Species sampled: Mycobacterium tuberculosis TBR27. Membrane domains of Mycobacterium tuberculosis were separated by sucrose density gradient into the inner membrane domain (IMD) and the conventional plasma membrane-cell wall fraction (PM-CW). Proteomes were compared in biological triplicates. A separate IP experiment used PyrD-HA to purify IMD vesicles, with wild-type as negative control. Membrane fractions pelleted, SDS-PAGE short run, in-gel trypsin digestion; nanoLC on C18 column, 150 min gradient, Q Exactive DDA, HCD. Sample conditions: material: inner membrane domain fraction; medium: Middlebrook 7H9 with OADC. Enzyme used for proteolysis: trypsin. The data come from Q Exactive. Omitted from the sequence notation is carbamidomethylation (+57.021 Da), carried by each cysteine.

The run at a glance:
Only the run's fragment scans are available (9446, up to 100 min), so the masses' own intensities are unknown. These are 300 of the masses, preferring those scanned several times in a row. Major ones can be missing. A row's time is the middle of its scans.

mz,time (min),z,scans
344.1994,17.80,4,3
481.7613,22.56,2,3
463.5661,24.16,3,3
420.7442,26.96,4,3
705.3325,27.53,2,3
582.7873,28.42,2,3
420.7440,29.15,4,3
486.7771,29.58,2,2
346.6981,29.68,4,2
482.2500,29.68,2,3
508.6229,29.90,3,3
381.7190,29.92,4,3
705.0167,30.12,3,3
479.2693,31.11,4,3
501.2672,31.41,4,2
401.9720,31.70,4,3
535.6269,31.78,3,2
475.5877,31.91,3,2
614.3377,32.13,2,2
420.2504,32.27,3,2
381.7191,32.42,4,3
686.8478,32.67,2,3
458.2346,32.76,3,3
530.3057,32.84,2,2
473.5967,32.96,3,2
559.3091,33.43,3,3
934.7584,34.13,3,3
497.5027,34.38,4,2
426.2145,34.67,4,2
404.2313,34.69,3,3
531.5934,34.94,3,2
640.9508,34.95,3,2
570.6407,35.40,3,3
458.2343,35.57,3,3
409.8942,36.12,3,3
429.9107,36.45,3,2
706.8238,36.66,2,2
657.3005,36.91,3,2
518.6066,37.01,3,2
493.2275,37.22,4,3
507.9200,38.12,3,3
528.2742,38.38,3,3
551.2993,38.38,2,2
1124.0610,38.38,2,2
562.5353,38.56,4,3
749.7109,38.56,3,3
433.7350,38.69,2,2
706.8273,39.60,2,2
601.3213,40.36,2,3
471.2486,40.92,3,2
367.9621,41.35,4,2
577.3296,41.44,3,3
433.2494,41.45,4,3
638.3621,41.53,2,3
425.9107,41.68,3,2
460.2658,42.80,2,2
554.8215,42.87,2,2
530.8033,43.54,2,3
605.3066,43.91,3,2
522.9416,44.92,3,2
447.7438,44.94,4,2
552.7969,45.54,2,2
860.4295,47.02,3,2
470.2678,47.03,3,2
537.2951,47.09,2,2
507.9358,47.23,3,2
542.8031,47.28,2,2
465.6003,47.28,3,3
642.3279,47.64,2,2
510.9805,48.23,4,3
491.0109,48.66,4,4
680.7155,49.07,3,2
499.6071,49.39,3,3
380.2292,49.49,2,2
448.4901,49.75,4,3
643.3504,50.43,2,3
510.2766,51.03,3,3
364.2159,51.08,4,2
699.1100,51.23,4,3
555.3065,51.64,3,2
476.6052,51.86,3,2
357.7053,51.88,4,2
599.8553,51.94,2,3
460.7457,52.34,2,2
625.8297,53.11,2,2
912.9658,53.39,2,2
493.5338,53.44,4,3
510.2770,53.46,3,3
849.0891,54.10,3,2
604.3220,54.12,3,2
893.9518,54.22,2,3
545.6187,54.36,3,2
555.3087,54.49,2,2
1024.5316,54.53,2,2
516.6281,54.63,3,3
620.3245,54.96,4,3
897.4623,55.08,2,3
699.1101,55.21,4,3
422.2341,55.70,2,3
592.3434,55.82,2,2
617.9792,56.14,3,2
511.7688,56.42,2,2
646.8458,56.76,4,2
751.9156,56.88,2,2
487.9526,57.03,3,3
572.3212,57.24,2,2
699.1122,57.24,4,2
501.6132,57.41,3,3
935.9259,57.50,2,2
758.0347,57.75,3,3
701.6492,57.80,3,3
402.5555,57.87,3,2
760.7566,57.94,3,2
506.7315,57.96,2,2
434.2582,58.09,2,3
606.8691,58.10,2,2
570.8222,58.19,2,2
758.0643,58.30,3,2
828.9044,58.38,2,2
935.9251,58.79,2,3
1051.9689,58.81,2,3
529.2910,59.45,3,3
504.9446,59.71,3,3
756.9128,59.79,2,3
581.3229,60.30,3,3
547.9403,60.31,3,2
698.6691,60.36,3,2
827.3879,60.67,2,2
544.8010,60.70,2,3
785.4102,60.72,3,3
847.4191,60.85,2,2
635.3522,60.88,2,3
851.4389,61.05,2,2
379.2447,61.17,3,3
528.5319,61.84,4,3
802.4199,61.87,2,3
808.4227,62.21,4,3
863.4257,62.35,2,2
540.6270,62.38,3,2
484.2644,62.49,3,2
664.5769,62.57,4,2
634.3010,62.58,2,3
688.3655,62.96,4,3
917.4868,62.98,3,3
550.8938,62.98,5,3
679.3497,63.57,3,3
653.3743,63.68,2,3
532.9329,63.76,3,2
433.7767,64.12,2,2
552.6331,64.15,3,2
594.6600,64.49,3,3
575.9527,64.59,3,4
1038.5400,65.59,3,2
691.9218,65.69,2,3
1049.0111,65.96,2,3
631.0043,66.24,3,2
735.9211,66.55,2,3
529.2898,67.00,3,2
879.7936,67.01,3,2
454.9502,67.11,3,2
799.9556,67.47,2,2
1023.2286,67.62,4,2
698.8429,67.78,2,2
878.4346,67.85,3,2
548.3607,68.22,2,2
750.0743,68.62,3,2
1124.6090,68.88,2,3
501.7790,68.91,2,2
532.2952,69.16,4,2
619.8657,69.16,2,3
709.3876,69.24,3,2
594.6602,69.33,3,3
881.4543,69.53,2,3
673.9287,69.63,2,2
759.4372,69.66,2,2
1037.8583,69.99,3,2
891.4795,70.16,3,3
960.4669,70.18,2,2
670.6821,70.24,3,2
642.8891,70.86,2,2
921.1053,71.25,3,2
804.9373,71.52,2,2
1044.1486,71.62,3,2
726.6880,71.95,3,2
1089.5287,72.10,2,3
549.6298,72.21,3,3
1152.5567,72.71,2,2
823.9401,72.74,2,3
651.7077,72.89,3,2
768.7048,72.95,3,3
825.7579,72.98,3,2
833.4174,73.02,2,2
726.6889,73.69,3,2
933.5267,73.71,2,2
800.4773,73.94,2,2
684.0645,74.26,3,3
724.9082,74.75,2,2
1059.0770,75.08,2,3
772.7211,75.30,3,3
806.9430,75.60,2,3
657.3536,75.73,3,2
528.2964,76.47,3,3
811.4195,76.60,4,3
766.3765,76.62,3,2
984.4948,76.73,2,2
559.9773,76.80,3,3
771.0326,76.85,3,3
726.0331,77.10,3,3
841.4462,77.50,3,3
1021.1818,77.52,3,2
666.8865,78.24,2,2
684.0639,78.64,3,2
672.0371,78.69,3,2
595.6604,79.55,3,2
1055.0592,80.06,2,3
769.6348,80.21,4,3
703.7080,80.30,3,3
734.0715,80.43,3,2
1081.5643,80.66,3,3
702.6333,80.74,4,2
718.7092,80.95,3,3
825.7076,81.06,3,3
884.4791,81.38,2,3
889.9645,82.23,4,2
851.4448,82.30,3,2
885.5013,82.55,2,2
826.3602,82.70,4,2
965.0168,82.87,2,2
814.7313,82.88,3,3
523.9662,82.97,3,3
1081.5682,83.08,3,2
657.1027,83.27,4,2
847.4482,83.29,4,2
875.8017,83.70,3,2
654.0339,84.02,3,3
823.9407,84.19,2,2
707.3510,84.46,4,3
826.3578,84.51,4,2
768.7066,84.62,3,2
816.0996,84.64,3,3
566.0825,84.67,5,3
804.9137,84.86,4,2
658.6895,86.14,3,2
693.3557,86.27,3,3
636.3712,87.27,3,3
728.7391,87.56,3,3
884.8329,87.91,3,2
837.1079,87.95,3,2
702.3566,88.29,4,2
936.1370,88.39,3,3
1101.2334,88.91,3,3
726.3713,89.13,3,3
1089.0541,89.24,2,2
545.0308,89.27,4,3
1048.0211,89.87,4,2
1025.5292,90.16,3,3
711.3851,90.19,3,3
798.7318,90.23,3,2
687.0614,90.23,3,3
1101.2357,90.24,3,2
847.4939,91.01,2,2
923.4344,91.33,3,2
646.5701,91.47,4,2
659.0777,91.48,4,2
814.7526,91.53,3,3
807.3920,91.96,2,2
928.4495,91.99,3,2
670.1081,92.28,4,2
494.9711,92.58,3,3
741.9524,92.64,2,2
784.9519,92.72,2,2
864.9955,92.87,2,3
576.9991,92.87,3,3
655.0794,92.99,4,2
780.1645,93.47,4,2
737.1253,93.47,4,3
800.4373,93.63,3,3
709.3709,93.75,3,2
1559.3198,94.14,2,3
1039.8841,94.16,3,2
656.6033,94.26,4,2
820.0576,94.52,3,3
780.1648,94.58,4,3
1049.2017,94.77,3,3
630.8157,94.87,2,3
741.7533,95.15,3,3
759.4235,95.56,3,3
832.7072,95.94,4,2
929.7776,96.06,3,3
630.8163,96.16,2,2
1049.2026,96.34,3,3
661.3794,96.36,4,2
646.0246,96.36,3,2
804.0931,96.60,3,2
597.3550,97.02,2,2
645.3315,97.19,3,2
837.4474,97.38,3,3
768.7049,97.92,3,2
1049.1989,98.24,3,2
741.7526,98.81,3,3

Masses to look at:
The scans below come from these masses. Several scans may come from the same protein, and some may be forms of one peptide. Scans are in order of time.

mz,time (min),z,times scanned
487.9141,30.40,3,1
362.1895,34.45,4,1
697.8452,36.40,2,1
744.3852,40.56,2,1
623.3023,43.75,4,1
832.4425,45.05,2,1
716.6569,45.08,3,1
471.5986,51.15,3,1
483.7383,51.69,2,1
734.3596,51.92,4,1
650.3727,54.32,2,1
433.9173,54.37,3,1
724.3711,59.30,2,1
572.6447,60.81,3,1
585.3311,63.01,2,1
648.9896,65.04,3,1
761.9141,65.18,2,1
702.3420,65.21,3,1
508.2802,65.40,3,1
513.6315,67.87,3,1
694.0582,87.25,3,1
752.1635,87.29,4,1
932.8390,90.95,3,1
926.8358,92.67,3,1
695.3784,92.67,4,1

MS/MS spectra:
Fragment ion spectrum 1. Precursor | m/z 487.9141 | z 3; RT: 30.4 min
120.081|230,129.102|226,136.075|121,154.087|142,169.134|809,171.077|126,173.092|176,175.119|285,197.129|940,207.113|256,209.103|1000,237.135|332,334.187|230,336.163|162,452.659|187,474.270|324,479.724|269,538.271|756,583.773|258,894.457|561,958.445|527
Peaks accounted for: 120.081 F immonium | 129.102 y1-H2O | 169.134 a2 | 197.129 b2 | 209.103 internal HA | 237.135 internal VH | 334.187 internal PVH | 474.270 y4-CH4SO | 479.724 y8++ | 538.271 y4 | 583.773 y10++ | 894.457 y8-CH4SO | 958.445 y8
Assignment: VPVHAPGEHPM(+15.99)FK
Match confidence: 90%
Protein: Ribonuclease E (rne, P71905)

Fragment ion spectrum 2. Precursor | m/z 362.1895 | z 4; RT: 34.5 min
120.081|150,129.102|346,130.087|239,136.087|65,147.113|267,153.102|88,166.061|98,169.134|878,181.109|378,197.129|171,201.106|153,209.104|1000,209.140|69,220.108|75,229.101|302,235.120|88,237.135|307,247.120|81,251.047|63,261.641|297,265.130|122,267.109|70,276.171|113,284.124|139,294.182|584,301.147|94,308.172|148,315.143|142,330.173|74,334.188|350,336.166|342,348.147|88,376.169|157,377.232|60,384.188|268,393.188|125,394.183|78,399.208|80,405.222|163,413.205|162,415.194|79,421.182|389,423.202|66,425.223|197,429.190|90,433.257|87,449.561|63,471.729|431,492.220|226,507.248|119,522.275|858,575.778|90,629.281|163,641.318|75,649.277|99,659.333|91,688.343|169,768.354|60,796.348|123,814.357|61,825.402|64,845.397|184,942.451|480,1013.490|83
Relative to scan 1, this peptide measures about 15.99 Da lighter. Shared peaks include that scan's b2. Shifted by that mass, divided by the ion's charge: that scan's y4 to 522.275, y8 to 942.451, y8++ to 471.729, y10++ to 575.778.
Peaks accounted for: 120.081 F immonium | 129.102 y1-H2O | 130.087 y1-NH3 | 147.113 y1 | 169.134 a2 | 181.109 internal HA-CO | 197.129 b2 | 201.106 internal PM-CO | 209.104 internal HA | 209.140 internal VH-CO | 229.101 internal PM | 235.120 internal HP | 237.135 internal VH | 261.641 y4++ | 267.109 internal EH | 276.171 y2-H2O | 284.124 internal PGE | 294.182 y2 | 308.172 internal VHA | 330.173 y5++ | 334.188 internal PVH | 376.169 internal PMF | 384.188 y10+++ | 405.222 internal PVHA | 421.182 internal PGEH | 423.202 y7++ | 425.223 y3 | 433.257 b4 | 449.561 y12+++ | 471.729 y8++ | 507.248 y9++ | 522.275 y4 | 575.778 y10++ | 641.318 b12-H2O++ | 649.277 internal PGEHPM | 659.333 y5 | 845.397 y7 | 942.451 y8 | 1013.490 y9
Assignment: VPVHAPGEHPMFK
Match confidence: 99%
Protein: Ribonuclease E (rne, P71905)

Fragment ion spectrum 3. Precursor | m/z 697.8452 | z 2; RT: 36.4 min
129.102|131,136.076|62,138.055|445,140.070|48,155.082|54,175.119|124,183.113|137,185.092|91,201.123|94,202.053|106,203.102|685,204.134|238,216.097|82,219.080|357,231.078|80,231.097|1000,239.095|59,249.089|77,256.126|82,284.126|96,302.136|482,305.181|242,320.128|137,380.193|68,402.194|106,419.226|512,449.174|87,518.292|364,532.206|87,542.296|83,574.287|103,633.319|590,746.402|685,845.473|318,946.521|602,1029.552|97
Peaks accounted for: 129.102 y1-H2O | 183.113 internal TV-H2O | 201.123 internal TV | 203.102 a2 | 204.134 y2 | 216.097 internal NT | 219.080 internal AM(+15.99) | 231.078 internal M(+15.99)T-H2O | 231.097 b2 | 249.089 internal M(+15.99)T | 284.126 b3-H2O | 302.136 b3 | 305.181 y3 | 320.128 internal AM(+15.99)T | 402.194 y4-NH3 | 419.226 y4 | 449.174 b4 | 518.292 y5 | 532.206 b5-H2O | 574.287 y11-NH3++ | 633.319 y6 | 746.402 y7 | 845.473 y8 | 946.521 y9 | 1029.552 y10-CH4SO
Assignment: TEAM(+15.99)TVIDVNTGK
Match confidence: 99%
Protein: Ribonuclease E (rne, P71905)

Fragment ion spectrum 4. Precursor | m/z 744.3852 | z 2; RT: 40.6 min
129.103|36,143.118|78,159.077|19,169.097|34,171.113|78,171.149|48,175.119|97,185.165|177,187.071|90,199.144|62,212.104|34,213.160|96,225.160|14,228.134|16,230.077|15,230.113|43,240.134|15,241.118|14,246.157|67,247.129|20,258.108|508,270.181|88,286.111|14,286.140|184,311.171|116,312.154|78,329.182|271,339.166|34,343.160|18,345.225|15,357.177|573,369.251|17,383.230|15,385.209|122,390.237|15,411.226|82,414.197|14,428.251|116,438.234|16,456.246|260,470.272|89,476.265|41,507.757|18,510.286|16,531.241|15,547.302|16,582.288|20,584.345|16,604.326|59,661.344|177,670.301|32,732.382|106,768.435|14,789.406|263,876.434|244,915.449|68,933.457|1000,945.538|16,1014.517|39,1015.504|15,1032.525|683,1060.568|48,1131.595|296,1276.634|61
Peaks accounted for: 143.118 internal AV-CO | 159.077 a2 | 171.113 internal AV | 171.149 internal VV-CO | 175.119 y1 | 187.071 b2 | 199.144 internal VV | 230.113 a3 | 246.157 y2 | 258.108 b3 | 270.181 internal AVV | 286.140 internal DAV | 329.182 a4 | 339.166 b4-H2O | 345.225 y3 | 357.177 b4 | 369.251 internal AVVV | 385.209 internal DAVV | 428.251 a5 | 438.234 b5-H2O | 456.246 b5 | 476.265 y4 | 507.757 y12-H2O++ | 547.302 y5 | 604.326 y6 | 661.344 y7 | 732.382 y8 | 789.406 y9 | 876.434 y10 | 915.449 y11-H2O | 933.457 y11 | 1014.517 y12-H2O | 1015.504 y12-NH3 | 1032.525 y12 | 1131.595 y13
Assignment: ADAVVVGSGAGGAMVAR
Match confidence: 99%
Protein: Uncharacterized GMC-type oxidoreductase Rv0492c (Rv0492c, P9WMV7)

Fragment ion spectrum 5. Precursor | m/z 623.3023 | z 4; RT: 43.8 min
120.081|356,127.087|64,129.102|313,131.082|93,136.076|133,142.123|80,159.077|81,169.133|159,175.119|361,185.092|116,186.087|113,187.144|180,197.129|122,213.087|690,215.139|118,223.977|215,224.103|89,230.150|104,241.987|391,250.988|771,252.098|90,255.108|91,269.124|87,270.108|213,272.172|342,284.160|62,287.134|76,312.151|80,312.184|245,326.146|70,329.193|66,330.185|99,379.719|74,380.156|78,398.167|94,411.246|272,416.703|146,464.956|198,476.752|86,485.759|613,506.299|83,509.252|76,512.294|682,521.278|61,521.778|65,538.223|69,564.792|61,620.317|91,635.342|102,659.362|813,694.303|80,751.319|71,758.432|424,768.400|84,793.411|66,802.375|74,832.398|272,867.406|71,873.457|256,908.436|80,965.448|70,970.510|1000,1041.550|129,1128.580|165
Peaks accounted for: 120.081 F immonium | 131.082 internal SA-CO | 136.076 Y immonium | 159.077 internal SA | 175.119 y1 | 185.092 internal PD-CO | 186.087 internal GQ | 187.144 a2 | 197.129 b2-H2O | 213.087 internal PD | 215.139 b2 | 230.150 internal TK | 269.124 internal QSA-H2O | 270.108 internal DGP | 287.134 internal QSA | 312.151 internal PDV | 330.185 y5++ | 379.719 y6++ | 398.167 internal PDGQ | 411.246 y3 | 476.752 y8-H2O++ | 485.759 y8++ | 506.299 b4 | 509.252 y14+++ | 512.294 y4 | 521.278 y9++ | 521.778 y9++ iso1 | 564.792 y10++ | 635.342 b5 | 659.362 y5 | 758.432 y6 | 793.411 b7 | 873.457 y7 | 908.436 b8 | 965.448 b9 | 970.510 y8 | 1041.550 y9 | 1128.580 y10
Assignment: LTKYESADGPDGQSAPDVFTVHR
Match confidence: 99%
Protein: Ribonuclease E (rne, P71905)

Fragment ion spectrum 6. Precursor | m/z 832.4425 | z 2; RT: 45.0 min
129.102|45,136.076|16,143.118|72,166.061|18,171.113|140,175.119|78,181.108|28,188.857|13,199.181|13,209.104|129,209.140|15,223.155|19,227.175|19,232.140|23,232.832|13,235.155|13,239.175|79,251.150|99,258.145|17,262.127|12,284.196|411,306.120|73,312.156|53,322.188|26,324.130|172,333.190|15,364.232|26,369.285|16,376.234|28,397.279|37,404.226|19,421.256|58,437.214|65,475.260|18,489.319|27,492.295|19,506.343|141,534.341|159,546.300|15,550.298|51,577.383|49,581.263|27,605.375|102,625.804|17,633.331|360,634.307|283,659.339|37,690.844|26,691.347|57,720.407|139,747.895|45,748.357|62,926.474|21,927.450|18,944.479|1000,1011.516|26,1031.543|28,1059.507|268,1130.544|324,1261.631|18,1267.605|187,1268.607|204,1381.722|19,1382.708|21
Peaks accounted for: 143.118 a2 | 171.113 b2 | 175.119 y1 | 181.108 internal HA-CO | 199.181 internal IL-CO | 209.104 internal HA | 223.155 internal LH-CO | 227.175 internal IL | 232.140 y2 | 251.150 internal LH | 284.196 b3 | 312.156 internal DPV | 322.188 internal LHA | 324.130 internal HAD | 333.190 y3 | 364.232 internal LLH | 369.285 a4 | 397.279 b4 | 404.226 y4 | 437.214 internal LHAD | 475.260 y5 | 506.343 a5 | 534.341 b5 | 546.300 y6 | 577.383 a6 | 605.375 b6 | 633.331 y7 | 634.307 y13++ | 690.844 y14++ | 720.407 b7 | 748.357 y8 | 926.474 y10-H2O | 927.450 y10-NH3 | 944.479 y10 | 1031.543 b10 | 1059.507 y11 | 1130.544 y12 | 1267.605 y13 | 1268.607 y13 iso1
Assignment: GILLHADPVDSAAATGR
Match confidence: 99%
Protein: Ribonuclease E (rne, P71905)

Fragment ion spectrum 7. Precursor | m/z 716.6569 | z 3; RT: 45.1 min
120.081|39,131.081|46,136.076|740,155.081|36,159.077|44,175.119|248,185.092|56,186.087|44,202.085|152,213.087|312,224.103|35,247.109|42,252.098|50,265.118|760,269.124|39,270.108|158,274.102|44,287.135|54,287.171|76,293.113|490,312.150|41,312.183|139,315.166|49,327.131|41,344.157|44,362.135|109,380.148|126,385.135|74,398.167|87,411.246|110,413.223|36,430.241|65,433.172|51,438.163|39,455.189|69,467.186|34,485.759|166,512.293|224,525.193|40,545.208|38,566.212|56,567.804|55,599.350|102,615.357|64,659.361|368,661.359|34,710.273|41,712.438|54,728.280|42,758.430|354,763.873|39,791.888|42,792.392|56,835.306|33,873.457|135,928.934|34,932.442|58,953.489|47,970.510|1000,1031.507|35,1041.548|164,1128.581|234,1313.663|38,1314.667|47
Compared with scan 5, this peptide measures about 342.23 Da lighter. Recurring here: that scan's y4, y5, y6, y7, y8, y8++, y9 and y10. Shifted by that mass: that scan's b5 to 293.113 (b2 here), b8 to 566.212 (b5 here).
Peaks accounted for: 120.081 F immonium | 131.081 internal SA-CO | 136.076 Y immonium | 155.081 internal GP | 159.077 internal SA | 175.119 y1 | 185.092 internal PD-CO | 186.087 internal GQ | 213.087 internal PD | 265.118 a2 | 269.124 internal QSA-H2O | 270.108 internal DGP | 274.102 internal SAD | 287.135 internal QSA | 293.113 b2 | 312.150 internal PDV | 327.131 internal GPDG | 344.157 internal GQSA | 362.135 b3-H2O | 380.148 b3 | 385.135 internal DGPD | 398.167 internal PDGQ | 411.246 y3 | 433.172 b4-H2O | 485.759 y8++ | 512.293 y4 | 566.212 b5 | 659.361 y5 | 758.430 y6 | 791.888 y15++ | 792.392 y15++ iso1 | 835.306 b8 | 873.457 y7 | 953.489 y8-NH3 | 970.510 y8 | 1041.548 y9 | 1128.581 y10 | 1313.663 y12 | 1314.667 y12 iso1
Assignment: YESADGPDGQSAPDVFTVHR
Match confidence: 99%
Protein: Ribonuclease E (rne, P71905)

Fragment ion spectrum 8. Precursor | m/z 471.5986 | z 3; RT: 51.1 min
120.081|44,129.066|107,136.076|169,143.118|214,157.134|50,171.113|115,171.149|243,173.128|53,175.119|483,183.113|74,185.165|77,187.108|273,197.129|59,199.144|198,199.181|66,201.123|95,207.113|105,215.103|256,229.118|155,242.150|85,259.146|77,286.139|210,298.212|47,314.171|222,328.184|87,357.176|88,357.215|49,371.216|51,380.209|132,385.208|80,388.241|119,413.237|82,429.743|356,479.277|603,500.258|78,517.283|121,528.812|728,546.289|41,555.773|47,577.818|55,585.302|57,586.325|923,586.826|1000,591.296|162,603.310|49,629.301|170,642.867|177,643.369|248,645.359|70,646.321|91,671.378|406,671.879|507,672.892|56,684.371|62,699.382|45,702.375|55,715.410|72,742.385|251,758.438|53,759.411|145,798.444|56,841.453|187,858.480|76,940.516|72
Peaks accounted for: 129.066 b2 | 143.118 internal GL-CO | 171.113 internal GL | 171.149 internal VV-CO | 175.119 y1 | 187.108 internal DV-CO | 199.144 internal VV | 201.123 internal LD-CO | 215.103 internal DV | 229.118 internal LD | 242.150 b3 | 259.146 y4++ | 286.139 internal GLD | 298.212 internal VVV | 314.171 internal DVV | 328.184 internal LDV | 357.176 b4 | 371.216 y3-NH3 | 380.209 y6++ | 385.208 internal GLDV | 388.241 y3 | 413.237 internal DVVV | 429.743 y7++ | 479.277 y8++ | 500.258 y4-NH3 | 517.283 y4 | 528.812 y9++ | 577.818 y10-NH3++ | 586.325 y10++ | 586.826 y10++ iso1 | 629.301 y5-NH3 | 642.867 y11++ | 643.369 y11++ iso1 | 646.321 y5 | 671.378 y12++ | 671.879 y12++ iso1 | 742.385 y6-NH3 | 759.411 y6 | 841.453 y7-NH3 | 858.480 y7 | 940.516 y8-NH3
Assignment: AGLDVVVLEEGRR
Match confidence: 99%
Protein: Uncharacterized GMC-type oxidoreductase Rv0492c (Rv0492c, P9WMV7)

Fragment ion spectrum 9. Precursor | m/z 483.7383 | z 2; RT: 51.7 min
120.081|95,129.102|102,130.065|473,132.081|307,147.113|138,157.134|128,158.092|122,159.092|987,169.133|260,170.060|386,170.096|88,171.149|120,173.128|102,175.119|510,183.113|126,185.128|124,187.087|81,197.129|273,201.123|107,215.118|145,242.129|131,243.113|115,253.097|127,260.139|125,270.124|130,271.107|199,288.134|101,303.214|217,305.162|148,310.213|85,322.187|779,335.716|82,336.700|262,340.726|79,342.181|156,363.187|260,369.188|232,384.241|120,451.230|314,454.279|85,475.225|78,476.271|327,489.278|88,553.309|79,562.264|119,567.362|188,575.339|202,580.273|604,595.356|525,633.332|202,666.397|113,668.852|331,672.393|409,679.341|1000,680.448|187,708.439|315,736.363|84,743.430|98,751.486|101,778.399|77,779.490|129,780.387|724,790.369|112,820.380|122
Peaks accounted for: 120.081 F immonium | 158.092 y1-NH3 | 159.092 W immonium | 173.128 internal TV-CO | 175.119 y1 | 183.113 internal TV-H2O | 201.123 internal TV | 260.139 a2 | 270.124 b2-H2O | 288.134 b2 | 305.162 y2-NH3 | 322.187 y2 | 369.188 b3-H2O | 451.230 y3 | 475.225 prec-NH3++ | 562.264 y4-H2O | 580.273 y4 | 679.341 y5 | 780.387 y6
Assignment: WTVEEFR
Match confidence: 99%
Protein: Uncharacterized GMC-type oxidoreductase Rv0492c (Rv0492c, P9WMV7)

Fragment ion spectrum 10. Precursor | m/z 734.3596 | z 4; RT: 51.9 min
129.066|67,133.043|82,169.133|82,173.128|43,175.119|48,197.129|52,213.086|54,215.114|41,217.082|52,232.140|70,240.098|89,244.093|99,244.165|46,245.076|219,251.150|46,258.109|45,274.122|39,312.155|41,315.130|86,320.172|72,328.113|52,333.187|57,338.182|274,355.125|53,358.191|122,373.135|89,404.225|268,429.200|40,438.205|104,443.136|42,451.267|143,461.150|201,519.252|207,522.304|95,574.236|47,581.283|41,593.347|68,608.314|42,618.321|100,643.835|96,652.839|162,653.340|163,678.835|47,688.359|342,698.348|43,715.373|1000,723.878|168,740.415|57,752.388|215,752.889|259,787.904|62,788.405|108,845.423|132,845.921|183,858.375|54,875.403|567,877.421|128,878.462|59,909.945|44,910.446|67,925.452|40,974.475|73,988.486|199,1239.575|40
Peaks accounted for: 129.066 internal AG | 133.043 C(cam) immonium | 169.133 internal PV-CO | 173.128 a2 | 175.119 y1 | 197.129 internal PV | 215.114 y2-NH3 | 217.082 internal DE-CO | 232.140 y2 | 240.098 internal EQ-H2O | 244.093 internal GAD | 245.076 internal DE | 251.150 internal LH | 258.109 internal EQ | 274.122 internal LC | 312.155 internal PVD | 315.130 internal AGAD | 320.172 b3-H2O | 333.187 y3 | 338.182 b3 | 355.125 internal DEQ-H2O | 358.191 y7++ | 373.135 internal DEQ | 404.225 y4 | 429.200 y8-H2O++ | 438.205 y8++ | 451.267 b4 | 519.252 y5 | 522.304 b5 | 608.314 b12-H2O++ | 618.321 y6 | 643.835 b13-H2O++ | 652.839 b13++ | 653.340 b13++ iso1 | 688.359 b14++ | 698.348 y7-NH3 | 715.373 y7 | 723.878 b15++ | 740.415 b7 | 752.388 b16++ | 752.889 b16++ iso1 | 787.904 b17++ | 788.405 b17++ iso1 | 845.423 b18++ | 845.921 b18++ iso1 | 858.375 y8-NH3 | 875.403 y8 | 909.945 b19++ | 910.446 b19++ iso1 | 988.486 y9
Assignment: SLHLAAFHPTGTAAAGADEQLCPVDATGR
Match confidence: 99%
Protein: Uncharacterized GMC-type oxidoreductase Rv0492c (Rv0492c, P9WMV7)

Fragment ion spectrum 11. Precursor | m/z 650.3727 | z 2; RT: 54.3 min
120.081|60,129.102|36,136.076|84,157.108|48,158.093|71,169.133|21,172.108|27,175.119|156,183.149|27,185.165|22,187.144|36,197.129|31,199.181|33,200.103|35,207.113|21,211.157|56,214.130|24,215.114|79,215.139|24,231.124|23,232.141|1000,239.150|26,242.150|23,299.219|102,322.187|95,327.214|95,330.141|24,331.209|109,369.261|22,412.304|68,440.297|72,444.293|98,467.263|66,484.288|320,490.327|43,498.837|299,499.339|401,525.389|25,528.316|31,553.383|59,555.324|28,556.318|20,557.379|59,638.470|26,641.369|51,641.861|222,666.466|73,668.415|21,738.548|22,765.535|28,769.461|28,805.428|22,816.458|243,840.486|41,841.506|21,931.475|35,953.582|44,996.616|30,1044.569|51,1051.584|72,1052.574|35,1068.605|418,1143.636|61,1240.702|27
Peaks accounted for: 157.108 y1-H2O | 158.093 y1-NH3 | 175.119 y1 | 187.144 internal LT-CO | 197.129 internal LT-H2O | 214.130 y2-H2O | 215.114 y2-NH3 | 215.139 internal LT | 232.141 y2 | 239.150 b2-NH3 | 330.141 y3-NH3 | 369.261 b3 | 467.263 b4-NH3 | 484.288 b4 | 555.324 b5 | 556.318 b5 iso1 | 641.369 prec-H2O++ | 641.861 prec-NH3++ | 668.415 b6 | 769.461 b7 | 816.458 y8 | 953.582 b9 | 1044.569 y10 | 1051.584 b10-NH3 | 1052.574 b10-NH3 iso1 | 1068.605 b10 | 1143.636 y11
Assignment: RVLDALTALDGR
Match confidence: 99%
Protein: Ribonuclease E (rne, P71905)

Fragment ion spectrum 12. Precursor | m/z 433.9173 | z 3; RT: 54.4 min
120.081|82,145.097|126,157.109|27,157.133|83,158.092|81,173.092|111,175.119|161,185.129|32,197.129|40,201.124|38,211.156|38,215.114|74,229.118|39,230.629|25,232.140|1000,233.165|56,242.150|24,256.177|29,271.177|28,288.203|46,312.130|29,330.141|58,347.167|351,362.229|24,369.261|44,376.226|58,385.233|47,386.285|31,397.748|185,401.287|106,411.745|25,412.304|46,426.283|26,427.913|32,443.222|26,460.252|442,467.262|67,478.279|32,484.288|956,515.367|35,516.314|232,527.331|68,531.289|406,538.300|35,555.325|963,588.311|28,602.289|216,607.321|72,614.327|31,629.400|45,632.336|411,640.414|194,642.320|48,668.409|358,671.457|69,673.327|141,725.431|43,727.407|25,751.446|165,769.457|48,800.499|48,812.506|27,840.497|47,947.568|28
The same neutral mass as scan 11, at another charge and at about the same time. The peaks in common include that scan's b3, b4, b5, b6, b7, y1 and y2.
Peaks accounted for: 120.081 b2-NH3++ | 145.097 internal TA-CO | 157.109 y1-H2O | 157.133 internal AL-CO | 158.092 y1-NH3 | 173.092 internal TA | 175.119 y1 | 185.129 internal AL | 201.124 internal LD-CO | 215.114 y2-NH3 | 229.118 internal LD | 230.629 y4++ | 232.140 y2 | 256.177 b2 | 330.141 y3-NH3 | 347.167 y3 | 369.261 b3 | 376.226 b7-H2O++ | 385.233 b7++ | 411.745 b8-H2O++ | 427.913 prec-H2O+++ | 443.222 y4-NH3 | 460.252 y4 | 467.262 b4-NH3 | 484.288 b4 | 527.331 a5 | 531.289 y5 | 538.300 b5-NH3 | 555.325 b5 | 614.327 y6-H2O | 632.336 y6 | 640.414 a6 | 668.409 b6 | 727.407 y7-H2O | 751.446 b7-H2O | 769.457 b7 | 812.506 a8 | 840.497 b8
Assignment: RVLDALTALDGR
Match confidence: 99%
Protein: Ribonuclease E (rne, P71905)
Probable co-eluting peptide: GRSVSDALDILR/3 at m/z 434.58, with 288.203 y2 | 401.287 y3 | 516.314 y4 | 602.289 b6 | 629.400 y5 | 673.327 b7

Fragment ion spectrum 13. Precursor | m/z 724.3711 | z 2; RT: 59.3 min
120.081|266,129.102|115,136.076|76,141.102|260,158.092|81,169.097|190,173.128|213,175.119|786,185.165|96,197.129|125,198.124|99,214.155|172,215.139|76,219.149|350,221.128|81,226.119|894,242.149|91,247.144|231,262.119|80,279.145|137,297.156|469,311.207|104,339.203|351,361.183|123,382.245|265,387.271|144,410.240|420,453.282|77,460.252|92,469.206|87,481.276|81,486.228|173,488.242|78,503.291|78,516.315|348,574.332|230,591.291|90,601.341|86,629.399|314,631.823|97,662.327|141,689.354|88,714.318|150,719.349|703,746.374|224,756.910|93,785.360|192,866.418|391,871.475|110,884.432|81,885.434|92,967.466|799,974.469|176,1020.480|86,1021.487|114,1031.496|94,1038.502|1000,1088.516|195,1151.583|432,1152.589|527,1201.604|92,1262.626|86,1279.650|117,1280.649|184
Peaks accounted for: 120.081 F immonium | 141.102 a2 | 158.092 y1-NH3 | 169.097 b2 | 175.119 y1 | 198.124 internal PQ-CO | 214.155 internal QI-CO | 226.119 internal PQ | 242.149 internal QI | 279.145 b3-H2O | 297.156 b3 | 339.203 internal PQI | 361.183 y3 | 382.245 a4 | 410.240 b4 | 453.282 a5 | 460.252 y4 | 481.276 b5 | 591.291 y5 | 662.327 y6 | 719.349 y7 | 866.418 y8 | 967.466 y9 | 1038.502 y10 | 1151.583 y11 | 1152.589 y11 iso1 | 1262.626 y12-NH3 | 1279.650 y12 | 1280.649 y12 iso1
Assignment: APQIATFGAMVADR
Match confidence: 99%
Protein: Uncharacterized GMC-type oxidoreductase Rv0492c (Rv0492c, P9WMV7)

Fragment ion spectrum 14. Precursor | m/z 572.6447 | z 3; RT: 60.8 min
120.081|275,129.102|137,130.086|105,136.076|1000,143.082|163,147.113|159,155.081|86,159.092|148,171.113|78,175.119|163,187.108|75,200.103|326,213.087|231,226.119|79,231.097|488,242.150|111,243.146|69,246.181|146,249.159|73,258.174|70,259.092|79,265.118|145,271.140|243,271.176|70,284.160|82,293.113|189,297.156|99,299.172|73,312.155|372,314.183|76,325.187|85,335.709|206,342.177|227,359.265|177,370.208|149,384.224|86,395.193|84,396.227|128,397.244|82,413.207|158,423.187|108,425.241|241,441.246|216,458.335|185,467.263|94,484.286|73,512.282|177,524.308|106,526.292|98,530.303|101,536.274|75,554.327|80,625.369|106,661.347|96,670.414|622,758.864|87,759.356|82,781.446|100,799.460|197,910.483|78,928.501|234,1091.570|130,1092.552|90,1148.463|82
Peaks accounted for: 129.102 y1-H2O | 130.086 y1-NH3 | 136.076 Y immonium | 143.082 b2 | 147.113 y1 | 171.113 internal AV | 200.103 b3 | 213.087 internal PD | 231.097 internal EE-CO | 242.150 internal AAV | 243.146 a4 | 246.181 y2 | 259.092 internal EE | 265.118 internal YE-CO | 271.140 b4 | 293.113 internal YE | 299.172 internal GAAV | 312.155 internal PDV | 314.183 a5 | 335.709 y6++ | 342.177 b5 | 359.265 y3 | 425.241 internal PDVL | 441.246 b6 | 458.335 y4 | 484.286 a7 | 512.282 b7 | 524.308 internal PDVLV | 625.369 b8 | 670.414 y6 | 781.446 y7-H2O | 799.460 y7 | 910.483 y8-H2O | 928.501 y8 | 1091.570 y9
Assignment: AAGAAVALYEEPDVLVK
Match confidence: 99%
Protein: Ribonuclease E (rne, P71905)

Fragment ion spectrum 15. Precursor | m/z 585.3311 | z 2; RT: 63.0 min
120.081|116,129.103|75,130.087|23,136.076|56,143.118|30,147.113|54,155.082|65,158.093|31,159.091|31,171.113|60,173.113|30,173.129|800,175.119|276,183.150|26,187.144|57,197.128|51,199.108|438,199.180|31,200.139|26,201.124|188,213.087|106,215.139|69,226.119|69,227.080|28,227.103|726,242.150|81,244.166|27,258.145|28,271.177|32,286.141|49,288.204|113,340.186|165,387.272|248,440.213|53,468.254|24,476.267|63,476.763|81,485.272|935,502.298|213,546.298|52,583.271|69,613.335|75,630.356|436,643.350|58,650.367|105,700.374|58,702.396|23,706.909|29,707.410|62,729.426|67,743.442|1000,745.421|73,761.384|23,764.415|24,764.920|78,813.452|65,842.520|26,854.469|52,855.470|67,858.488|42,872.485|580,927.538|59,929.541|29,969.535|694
Peaks accounted for: 158.093 y1-NH3 | 173.129 a2 | 175.119 y1 | 199.108 internal PE-CO | 201.124 b2 | 227.103 internal PE | 242.150 internal LQ | 271.177 y2-NH3 | 288.204 y2 | 340.186 internal LPE | 387.272 y3 | 476.267 y8-H2O++ | 476.763 y8-NH3++ | 485.272 y8++ | 502.298 y4 | 583.271 internal PELQD | 613.335 y5-NH3 | 630.356 y5 | 743.442 y6 | 854.469 y7-H2O | 872.485 y7 | 969.535 y8
Assignment: SLPELQDVLR
Match confidence: 99%
Protein: Uncharacterized GMC-type oxidoreductase Rv0492c (Rv0492c, P9WMV7)

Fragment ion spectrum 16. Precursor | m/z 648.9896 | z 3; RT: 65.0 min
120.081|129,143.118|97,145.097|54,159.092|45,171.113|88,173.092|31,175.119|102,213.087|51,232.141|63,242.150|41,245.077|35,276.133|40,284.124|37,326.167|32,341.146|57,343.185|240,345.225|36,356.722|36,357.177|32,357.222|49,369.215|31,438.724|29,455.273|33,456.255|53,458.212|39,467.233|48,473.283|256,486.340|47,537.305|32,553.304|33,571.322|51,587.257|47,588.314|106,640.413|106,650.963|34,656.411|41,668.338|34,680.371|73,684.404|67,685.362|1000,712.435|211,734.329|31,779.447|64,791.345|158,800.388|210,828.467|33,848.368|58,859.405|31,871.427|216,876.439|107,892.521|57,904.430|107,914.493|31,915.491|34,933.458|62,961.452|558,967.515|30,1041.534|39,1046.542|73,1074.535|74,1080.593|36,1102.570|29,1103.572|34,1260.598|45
Peaks accounted for: 120.081 F immonium | 143.118 internal GL-CO | 159.092 W immonium | 171.113 internal GL | 175.119 y1 | 213.087 internal DP | 232.141 y2 | 242.150 internal QL | 245.077 internal DE | 284.124 internal ADP | 341.146 internal PDQ | 343.185 b2 | 345.225 y3 | 357.177 internal DQL | 455.273 y4-H2O | 456.255 y4-NH3 | 458.212 b3 | 473.283 y4 | 587.257 b4 | 588.314 y5 | 668.338 y6-NH3 | 685.362 y6 | 734.329 b5 | 791.345 b6 | 800.388 y7 | 871.427 y8 | 876.439 a7 | 904.430 b7 | 933.458 a8 | 961.452 b8 | 1041.534 y10 | 1046.542 a9 | 1074.535 b9 | 1260.598 b11
Assignment: WRDEFGLGLADPDQLGR
Match confidence: 99%
Protein: Uncharacterized GMC-type oxidoreductase Rv0492c (Rv0492c, P9WMV7)

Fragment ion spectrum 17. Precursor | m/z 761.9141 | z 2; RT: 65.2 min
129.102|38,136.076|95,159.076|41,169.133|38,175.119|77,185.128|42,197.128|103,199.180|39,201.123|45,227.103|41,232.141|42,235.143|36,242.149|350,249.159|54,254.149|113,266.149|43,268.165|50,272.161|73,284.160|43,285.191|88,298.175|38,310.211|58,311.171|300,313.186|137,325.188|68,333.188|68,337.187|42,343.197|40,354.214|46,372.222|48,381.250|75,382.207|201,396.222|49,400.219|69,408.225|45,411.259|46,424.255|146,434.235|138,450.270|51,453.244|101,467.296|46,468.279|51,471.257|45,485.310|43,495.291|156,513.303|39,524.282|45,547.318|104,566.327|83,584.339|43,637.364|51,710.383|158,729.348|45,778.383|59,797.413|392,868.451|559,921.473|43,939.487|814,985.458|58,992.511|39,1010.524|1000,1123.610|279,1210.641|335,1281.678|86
Peaks accounted for: 136.076 Y immonium | 159.076 internal AS | 175.119 y1 | 185.128 internal LA | 201.123 internal SL | 232.141 y2 | 242.149 b3 | 254.149 internal LAS-H2O | 272.161 internal LAS | 285.191 a4 | 313.186 b4 | 333.188 y3 | 343.197 internal ASLA | 372.222 a5 | 382.207 b5-H2O | 400.219 b5 | 434.235 y4 | 485.310 a6 | 495.291 b6-H2O | 513.303 b6 | 547.318 y5 | 566.327 b7-H2O | 584.339 b7 | 637.364 b8-H2O | 710.383 y6 | 797.413 y7 | 868.451 y8 | 921.473 y9-H2O | 939.487 y9 | 992.511 y10-H2O | 1010.524 y10 | 1123.610 y11 | 1210.641 y12 | 1281.678 y13
Assignment: AGLASLAAASYLTTGR
Match confidence: 99%
Protein: Uncharacterized GMC-type oxidoreductase Rv0492c (Rv0492c, P9WMV7)

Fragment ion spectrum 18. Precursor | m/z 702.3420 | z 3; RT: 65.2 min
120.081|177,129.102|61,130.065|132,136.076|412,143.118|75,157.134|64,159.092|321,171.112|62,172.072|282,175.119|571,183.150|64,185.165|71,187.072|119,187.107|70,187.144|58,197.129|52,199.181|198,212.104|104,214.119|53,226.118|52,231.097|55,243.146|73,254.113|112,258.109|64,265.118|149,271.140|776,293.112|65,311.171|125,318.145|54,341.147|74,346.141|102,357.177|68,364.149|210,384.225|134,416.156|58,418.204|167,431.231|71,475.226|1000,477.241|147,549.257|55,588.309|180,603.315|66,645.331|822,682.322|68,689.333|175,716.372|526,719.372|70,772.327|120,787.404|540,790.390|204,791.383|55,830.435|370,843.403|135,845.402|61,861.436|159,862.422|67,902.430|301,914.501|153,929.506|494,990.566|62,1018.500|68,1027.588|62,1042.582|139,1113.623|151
Peaks accounted for: 136.076 Y immonium | 143.118 internal GL-CO | 159.092 W immonium | 171.112 internal GL | 172.072 b2 | 175.119 y1 | 187.072 internal GE | 214.119 internal VN | 243.146 a3 | 254.113 b3-NH3 | 258.109 internal AGE | 271.140 b3 | 357.177 internal AGEV | 384.225 b4 | 416.156 internal NWD | 418.204 y4 | 475.226 y5 | 588.309 y6 | 645.331 y7 | 716.372 y8 | 787.404 y9 | 902.430 y10
Assignment: NGVLYAGEVNWDAAGLGGADR
Match confidence: 99%
Protein: Ribonuclease E (rne, P71905)

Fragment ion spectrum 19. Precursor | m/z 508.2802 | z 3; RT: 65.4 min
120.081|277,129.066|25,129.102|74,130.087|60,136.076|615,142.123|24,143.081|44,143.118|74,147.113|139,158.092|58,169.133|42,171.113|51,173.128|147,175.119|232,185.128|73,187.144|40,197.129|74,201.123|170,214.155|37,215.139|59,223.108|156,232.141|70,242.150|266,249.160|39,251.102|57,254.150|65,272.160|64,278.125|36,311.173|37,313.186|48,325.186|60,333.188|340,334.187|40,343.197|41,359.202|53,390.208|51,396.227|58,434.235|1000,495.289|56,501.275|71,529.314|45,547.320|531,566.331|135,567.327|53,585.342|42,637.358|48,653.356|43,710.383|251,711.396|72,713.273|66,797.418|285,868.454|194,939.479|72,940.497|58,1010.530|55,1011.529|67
The same neutral mass as scan 17, at another charge and at about the same time. The peaks in common include scan 17's y3, y4, y5, y6, y7, y8, y9 and y10.
Peaks accounted for: 129.066 b2 | 136.076 Y immonium | 143.081 internal AA | 143.118 internal GL-CO | 158.092 y1-NH3 | 171.113 internal GL | 173.128 internal SL-CO | 175.119 y1 | 185.128 internal LA | 187.144 internal LT-CO | 197.129 internal LT-H2O | 201.123 internal SL | 214.155 a3 | 215.139 internal LT | 223.108 internal SY-CO | 232.141 y2 | 242.150 b3 | 251.102 internal SY | 254.150 internal LAS-H2O | 272.160 internal LAS | 313.186 b4 | 333.188 y3 | 334.187 y3 iso1 | 343.197 internal ASLA | 390.208 y7-H2O++ | 434.235 y4 | 495.289 b6-H2O | 529.314 y5-H2O | 547.320 y5 | 566.331 b7-H2O | 567.327 b7-H2O iso1 | 710.383 y6 | 711.396 y6 iso1 | 797.418 y7 | 868.454 y8 | 939.479 y9 | 940.497 y9 iso1 | 1010.530 y10 | 1011.529 y10 iso1
Assignment: AGLASLAAASYLTTGR
Match confidence: 99%
Protein: Uncharacterized GMC-type oxidoreductase Rv0492c (Rv0492c, P9WMV7)

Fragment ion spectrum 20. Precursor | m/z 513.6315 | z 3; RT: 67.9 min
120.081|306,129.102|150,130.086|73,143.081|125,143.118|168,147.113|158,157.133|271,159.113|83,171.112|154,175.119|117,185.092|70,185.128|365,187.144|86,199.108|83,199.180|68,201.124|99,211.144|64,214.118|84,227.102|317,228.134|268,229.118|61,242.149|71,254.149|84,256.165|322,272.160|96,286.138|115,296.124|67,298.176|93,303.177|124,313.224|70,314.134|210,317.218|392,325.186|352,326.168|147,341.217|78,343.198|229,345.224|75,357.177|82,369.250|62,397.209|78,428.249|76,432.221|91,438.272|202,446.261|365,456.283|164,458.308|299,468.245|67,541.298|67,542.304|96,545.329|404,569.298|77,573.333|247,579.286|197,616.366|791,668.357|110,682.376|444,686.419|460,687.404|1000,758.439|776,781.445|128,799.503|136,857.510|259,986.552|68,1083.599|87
Peaks accounted for: 129.102 y1-H2O | 130.086 y1-NH3 | 143.081 internal AA | 143.118 internal VA-CO | 147.113 y1 | 157.133 a2 | 159.113 y3++ | 171.112 internal VA | 185.092 internal SP | 185.128 b2 | 199.108 internal PE-CO | 201.124 internal LS | 214.118 internal AAA | 227.102 internal PE | 229.118 internal EV | 242.149 internal VAA | 254.149 internal ALS-H2O | 256.165 b3 | 272.160 internal ALS | 286.138 internal VEG | 296.124 internal SPE-H2O | 298.176 internal LSP | 314.134 internal SPE | 317.218 y3 | 326.168 internal PEV | 343.198 internal AALS | 357.177 internal AVEG | 369.250 b4 | 397.209 internal PEVA | 428.249 y4-H2O | 438.272 b5-H2O | 446.261 y4 | 456.283 b5 | 468.245 internal PEVAA | 542.304 y11++ | 545.329 y5 | 616.366 y6 | 682.376 b7 | 687.404 y7 | 758.439 y8 | 781.445 b8 | 857.510 y9 | 986.552 y10 | 1083.599 y11
Assignment: IAALSPEVAAAVEGLK
Match confidence: 99%
Protein: Uncharacterized GMC-type oxidoreductase Rv0492c (Rv0492c, P9WMV7)
Probable co-eluting peptide: GGLILDIGLR/2 at m/z 513.82, with 175.119 y1 | 228.134 b3 | 341.217 b4 | 345.224 y3 | 458.308 y4 | 573.333 y5 | 686.419 y6 | 799.503 y7

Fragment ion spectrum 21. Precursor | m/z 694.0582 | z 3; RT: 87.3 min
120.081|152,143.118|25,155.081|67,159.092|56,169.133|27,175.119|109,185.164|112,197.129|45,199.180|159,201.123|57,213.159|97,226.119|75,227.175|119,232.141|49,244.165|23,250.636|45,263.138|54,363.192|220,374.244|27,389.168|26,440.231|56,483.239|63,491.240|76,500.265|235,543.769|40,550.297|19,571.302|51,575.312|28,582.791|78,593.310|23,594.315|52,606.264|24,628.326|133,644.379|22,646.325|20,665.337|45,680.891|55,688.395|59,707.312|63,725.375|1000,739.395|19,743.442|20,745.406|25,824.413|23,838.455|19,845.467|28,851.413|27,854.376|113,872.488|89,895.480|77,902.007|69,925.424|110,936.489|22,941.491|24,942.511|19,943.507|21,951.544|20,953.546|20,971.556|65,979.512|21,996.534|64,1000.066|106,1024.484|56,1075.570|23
Peaks accounted for: 120.081 F immonium | 155.081 internal PG | 175.119 y1 | 185.164 internal VL-CO | 199.180 a2 | 213.159 internal VL | 226.119 internal PGA | 227.175 b2 | 250.636 y4++ | 363.192 y7++ | 374.244 b3 | 483.239 y4-NH3 | 500.265 y4 | 571.302 y5 | 628.326 y6 | 644.379 b7 | 725.375 y7 | 743.442 b8 | 745.406 y15-H2O++ | 838.455 y8 | 872.488 b9 | 895.480 y9 | 953.546 b10-H2O | 971.556 b10 | 996.534 y10
Assignment: LLFAAGAVEVLTGIPGAPPMR
Match confidence: 99%
Protein: Uncharacterized GMC-type oxidoreductase Rv0492c (Rv0492c, P9WMV7)

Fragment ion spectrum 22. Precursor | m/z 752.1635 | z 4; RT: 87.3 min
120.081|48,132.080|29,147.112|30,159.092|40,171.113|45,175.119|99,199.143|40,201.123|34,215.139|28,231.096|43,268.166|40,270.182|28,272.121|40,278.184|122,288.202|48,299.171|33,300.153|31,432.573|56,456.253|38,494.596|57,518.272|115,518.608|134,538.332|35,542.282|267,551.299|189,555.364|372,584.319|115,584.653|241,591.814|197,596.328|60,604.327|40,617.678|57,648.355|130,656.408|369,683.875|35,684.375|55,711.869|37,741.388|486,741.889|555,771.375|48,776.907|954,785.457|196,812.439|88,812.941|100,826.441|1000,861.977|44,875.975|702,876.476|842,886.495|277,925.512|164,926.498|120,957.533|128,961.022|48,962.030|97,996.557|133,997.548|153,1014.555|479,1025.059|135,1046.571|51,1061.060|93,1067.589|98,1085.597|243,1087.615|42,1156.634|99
Peaks accounted for: 171.113 internal AV | 175.119 y1 | 199.143 internal VV | 215.139 internal TL | 231.096 internal TE | 268.166 internal PGL | 270.182 internal AVV | 278.184 y5++ | 288.202 y2 | 299.171 internal VAAG | 300.153 internal LAD | 432.573 b12+++ | 456.253 b13+++ | 494.596 b14+++ | 518.272 b15+++ | 518.608 b15+++ iso1 | 538.332 y5-NH3 | 542.282 b10++ | 551.299 b16+++ | 555.364 y5 | 584.319 b17+++ | 591.814 b11++ | 596.328 b5 | 648.355 b12++ | 656.408 y6 | 683.875 b13++ | 684.375 b13++ iso1 | 741.388 b14++ | 741.889 b14++ iso1 | 776.907 b15++ | 785.457 y7 | 826.441 b16++ | 875.975 b17++ | 876.476 b17++ iso1 | 886.495 y8 | 925.512 b18++ | 957.533 y9 | 961.022 b19++ | 996.557 b20++ | 1014.555 y10 | 1025.059 b21++ | 1067.589 y11-H2O | 1085.597 y11 | 1156.634 y12
Assignment: ARRPDGTTLDVLADAVVVAAGATETPGLLR
Match confidence: 99%
Protein: Uncharacterized GMC-type oxidoreductase Rv0492c (Rv0492c, P9WMV7)

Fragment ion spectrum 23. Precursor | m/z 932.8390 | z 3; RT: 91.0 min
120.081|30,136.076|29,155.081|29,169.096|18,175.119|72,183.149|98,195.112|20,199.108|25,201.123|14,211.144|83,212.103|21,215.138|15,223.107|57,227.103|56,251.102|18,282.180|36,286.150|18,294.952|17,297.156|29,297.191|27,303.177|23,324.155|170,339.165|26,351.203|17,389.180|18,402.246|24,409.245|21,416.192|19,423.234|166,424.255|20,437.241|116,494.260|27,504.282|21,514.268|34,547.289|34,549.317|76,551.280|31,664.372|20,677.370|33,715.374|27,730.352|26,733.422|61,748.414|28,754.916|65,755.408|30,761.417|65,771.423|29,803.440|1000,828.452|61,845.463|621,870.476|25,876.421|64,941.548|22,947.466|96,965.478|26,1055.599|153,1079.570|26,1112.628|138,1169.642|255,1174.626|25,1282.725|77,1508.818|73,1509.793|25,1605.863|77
Peaks accounted for: 120.081 F immonium | 136.076 Y immonium | 155.081 internal GP | 169.096 internal PA | 175.119 y1 | 183.149 internal PL-CO | 195.112 internal PP | 199.108 internal PE-CO | 211.144 internal PL | 212.103 internal GGP | 223.107 a2 | 227.103 internal PE | 251.102 b2 | 282.180 internal PLA | 286.150 y2-NH3 | 297.156 internal PAQ | 303.177 y2 | 324.155 internal PPE | 402.246 y3 | 423.234 y7++ | 437.241 internal LPPE | 494.260 internal PPELG | 514.268 b5-H2O | 549.317 y4 | 551.280 internal PPELGG | 677.370 y5 | 748.414 y6 | 754.916 y14++ | 755.408 y14++ iso1 | 803.440 y15++ | 845.463 y7 | 876.421 b9-H2O | 947.466 b10-H2O | 965.478 b10 | 1055.599 y9 | 1112.628 y10 | 1169.642 y11 | 1282.725 y12 | 1508.818 y14 | 1605.863 y15
Assignment: SYPLASFGAALLPPELGGPLPAQFVQR
Match confidence: 99%
Protein: Uncharacterized GMC-type oxidoreductase Rv0492c (Rv0492c, P9WMV7)

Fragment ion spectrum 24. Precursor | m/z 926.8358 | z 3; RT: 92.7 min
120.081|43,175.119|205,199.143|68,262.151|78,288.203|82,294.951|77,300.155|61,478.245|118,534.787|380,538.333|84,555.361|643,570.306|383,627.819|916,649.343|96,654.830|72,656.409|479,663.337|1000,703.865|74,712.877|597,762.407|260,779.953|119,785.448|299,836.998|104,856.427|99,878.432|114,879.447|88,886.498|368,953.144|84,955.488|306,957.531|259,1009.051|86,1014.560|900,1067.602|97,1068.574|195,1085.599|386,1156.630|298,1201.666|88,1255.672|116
Relative to scan 22, the neutral mass is about 227.14 Da lighter. Recurring here: that scan's y5, y6, y7, y8, y9, y10, y11 and y12. Moved by the same mass, divided by the ion's charge: that scan's b11++ to 478.245 (b9++ here), b12++ to 534.787 (b10++ here), b13++ to 570.306 (b11++ here), b14++ to 627.819 (b12++ here), b15++ to 663.337 (b13++ here).
Peaks accounted for: 175.119 y1 | 199.143 internal VV | 288.203 y2 | 300.155 internal LAD | 478.245 b9++ | 534.787 b10++ | 538.333 y5-NH3 | 555.361 y5 | 570.306 b11++ | 627.819 b12++ | 654.830 b13-NH3++ | 656.409 y6 | 663.337 b13++ | 703.865 b14-H2O++ | 712.877 b14++ | 762.407 b15++ | 785.448 y7 | 886.498 y8 | 955.488 b9 | 957.531 y9 | 1014.560 y10 | 1068.574 b10 | 1085.599 y11 | 1156.630 y12
Assignment: RPDGTTLDVLADAVVVAAGATETPGLLR
Match confidence: 99%
Protein: Uncharacterized GMC-type oxidoreductase Rv0492c (Rv0492c, P9WMV7)

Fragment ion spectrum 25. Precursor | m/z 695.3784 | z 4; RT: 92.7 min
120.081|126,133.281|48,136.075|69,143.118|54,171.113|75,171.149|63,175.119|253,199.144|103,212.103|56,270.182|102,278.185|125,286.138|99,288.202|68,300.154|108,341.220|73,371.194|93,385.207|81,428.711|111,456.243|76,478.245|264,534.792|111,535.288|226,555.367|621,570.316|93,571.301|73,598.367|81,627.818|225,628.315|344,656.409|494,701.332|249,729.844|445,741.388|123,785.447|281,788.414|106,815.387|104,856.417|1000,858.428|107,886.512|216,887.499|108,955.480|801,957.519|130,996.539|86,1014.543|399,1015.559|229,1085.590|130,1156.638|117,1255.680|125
The same neutral mass as scan 24, in a different charge state and at about the same time. The peaks in common include that scan's y5, y6, y7, y8, y9, y10, y11 and y12.
Peaks accounted for: 143.118 internal AV-CO | 171.113 internal AV | 171.149 internal VV-CO | 175.119 y1 | 199.144 internal VV | 270.182 internal AVV | 278.185 y5++ | 286.138 internal DAV | 288.202 y2 | 300.154 internal LAD | 341.220 internal VVAA | 371.194 b7++ | 385.207 internal DAVV | 428.711 b8++ | 478.245 b9++ | 534.792 b10++ | 555.367 y5 | 570.316 b11++ | 627.818 b12++ | 628.315 b6 | 656.409 y6 | 741.388 b7 | 785.447 y7 | 856.417 b8 | 886.512 y8 | 955.480 b9 | 957.519 y9 | 996.539 y10-H2O | 1014.543 y10 | 1015.559 y10 iso1 | 1085.590 y11 | 1156.638 y12 | 1255.680 y13
Assignment: RPDGTTLDVLADAVVVAAGATETPGLLR
Match confidence: 99%
Protein: Uncharacterized GMC-type oxidoreductase Rv0492c (Rv0492c, P9WMV7)

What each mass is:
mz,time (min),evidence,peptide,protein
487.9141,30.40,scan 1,VPVHAPGEHPM(+15.99)FK,rne
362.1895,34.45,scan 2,VPVHAPGEHPMFK,rne
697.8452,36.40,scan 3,TEAM(+15.99)TVIDVNTGK,rne
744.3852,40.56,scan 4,ADAVVVGSGAGGAMVAR,Rv0492c
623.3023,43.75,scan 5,LTKYESADGPDGQSAPDVFTVHR,rne
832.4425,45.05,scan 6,GILLHADPVDSAAATGR,rne
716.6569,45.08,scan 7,YESADGPDGQSAPDVFTVHR,rne
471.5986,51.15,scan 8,AGLDVVVLEEGRR,Rv0492c
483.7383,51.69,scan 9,WTVEEFR,Rv0492c
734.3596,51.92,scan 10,SLHLAAFHPTGTAAAGADEQLCPVDATGR,Rv0492c
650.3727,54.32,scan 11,RVLDALTALDGR,rne
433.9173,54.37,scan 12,RVLDALTALDGR,rne
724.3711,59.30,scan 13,APQIATFGAMVADR,Rv0492c
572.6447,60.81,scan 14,AAGAAVALYEEPDVLVK,rne
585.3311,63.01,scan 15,SLPELQDVLR,Rv0492c
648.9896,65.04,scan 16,WRDEFGLGLADPDQLGR,Rv0492c
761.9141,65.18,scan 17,AGLASLAAASYLTTGR,Rv0492c
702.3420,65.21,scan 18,NGVLYAGEVNWDAAGLGGADR,rne
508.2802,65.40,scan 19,AGLASLAAASYLTTGR,Rv0492c
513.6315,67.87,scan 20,IAALSPEVAAAVEGLK,Rv0492c
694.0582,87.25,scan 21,LLFAAGAVEVLTGIPGAPPMR,Rv0492c
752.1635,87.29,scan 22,ARRPDGTTLDVLADAVVVAAGATETPGLLR,Rv0492c
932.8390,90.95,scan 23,SYPLASFGAALLPPELGGPLPAQFVQR,Rv0492c
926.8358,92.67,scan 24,RPDGTTLDVLADAVVVAAGATETPGLLR,Rv0492c
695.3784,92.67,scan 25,RPDGTTLDVLADAVVVAAGATETPGLLR,Rv0492c

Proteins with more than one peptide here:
- Scans 1, 2, 3, 5, 6, 7, 11, 12, 14 and 18: 8 peptides of Ribonuclease E (rne, P71905). These scans cover residues 38-49, 402-422, 537-553, 592-614, 640-652, 756-772 and 801-813 of its 953 residues.
- Scans 4, 8, 9, 10, 13, 15, 16, 17, 19, 20, 21, 22, 23, 24 and 25: 13 peptides of Uncharacterized GMC-type oxidoreductase Rv0492c (Rv0492c, P9WMV7). These scans cover residues 10-36, 54-69, 86-101, 147-163, 168-187, 243-259, 360-389, 470-483, 519-549 and 555-583 of its 629 residues.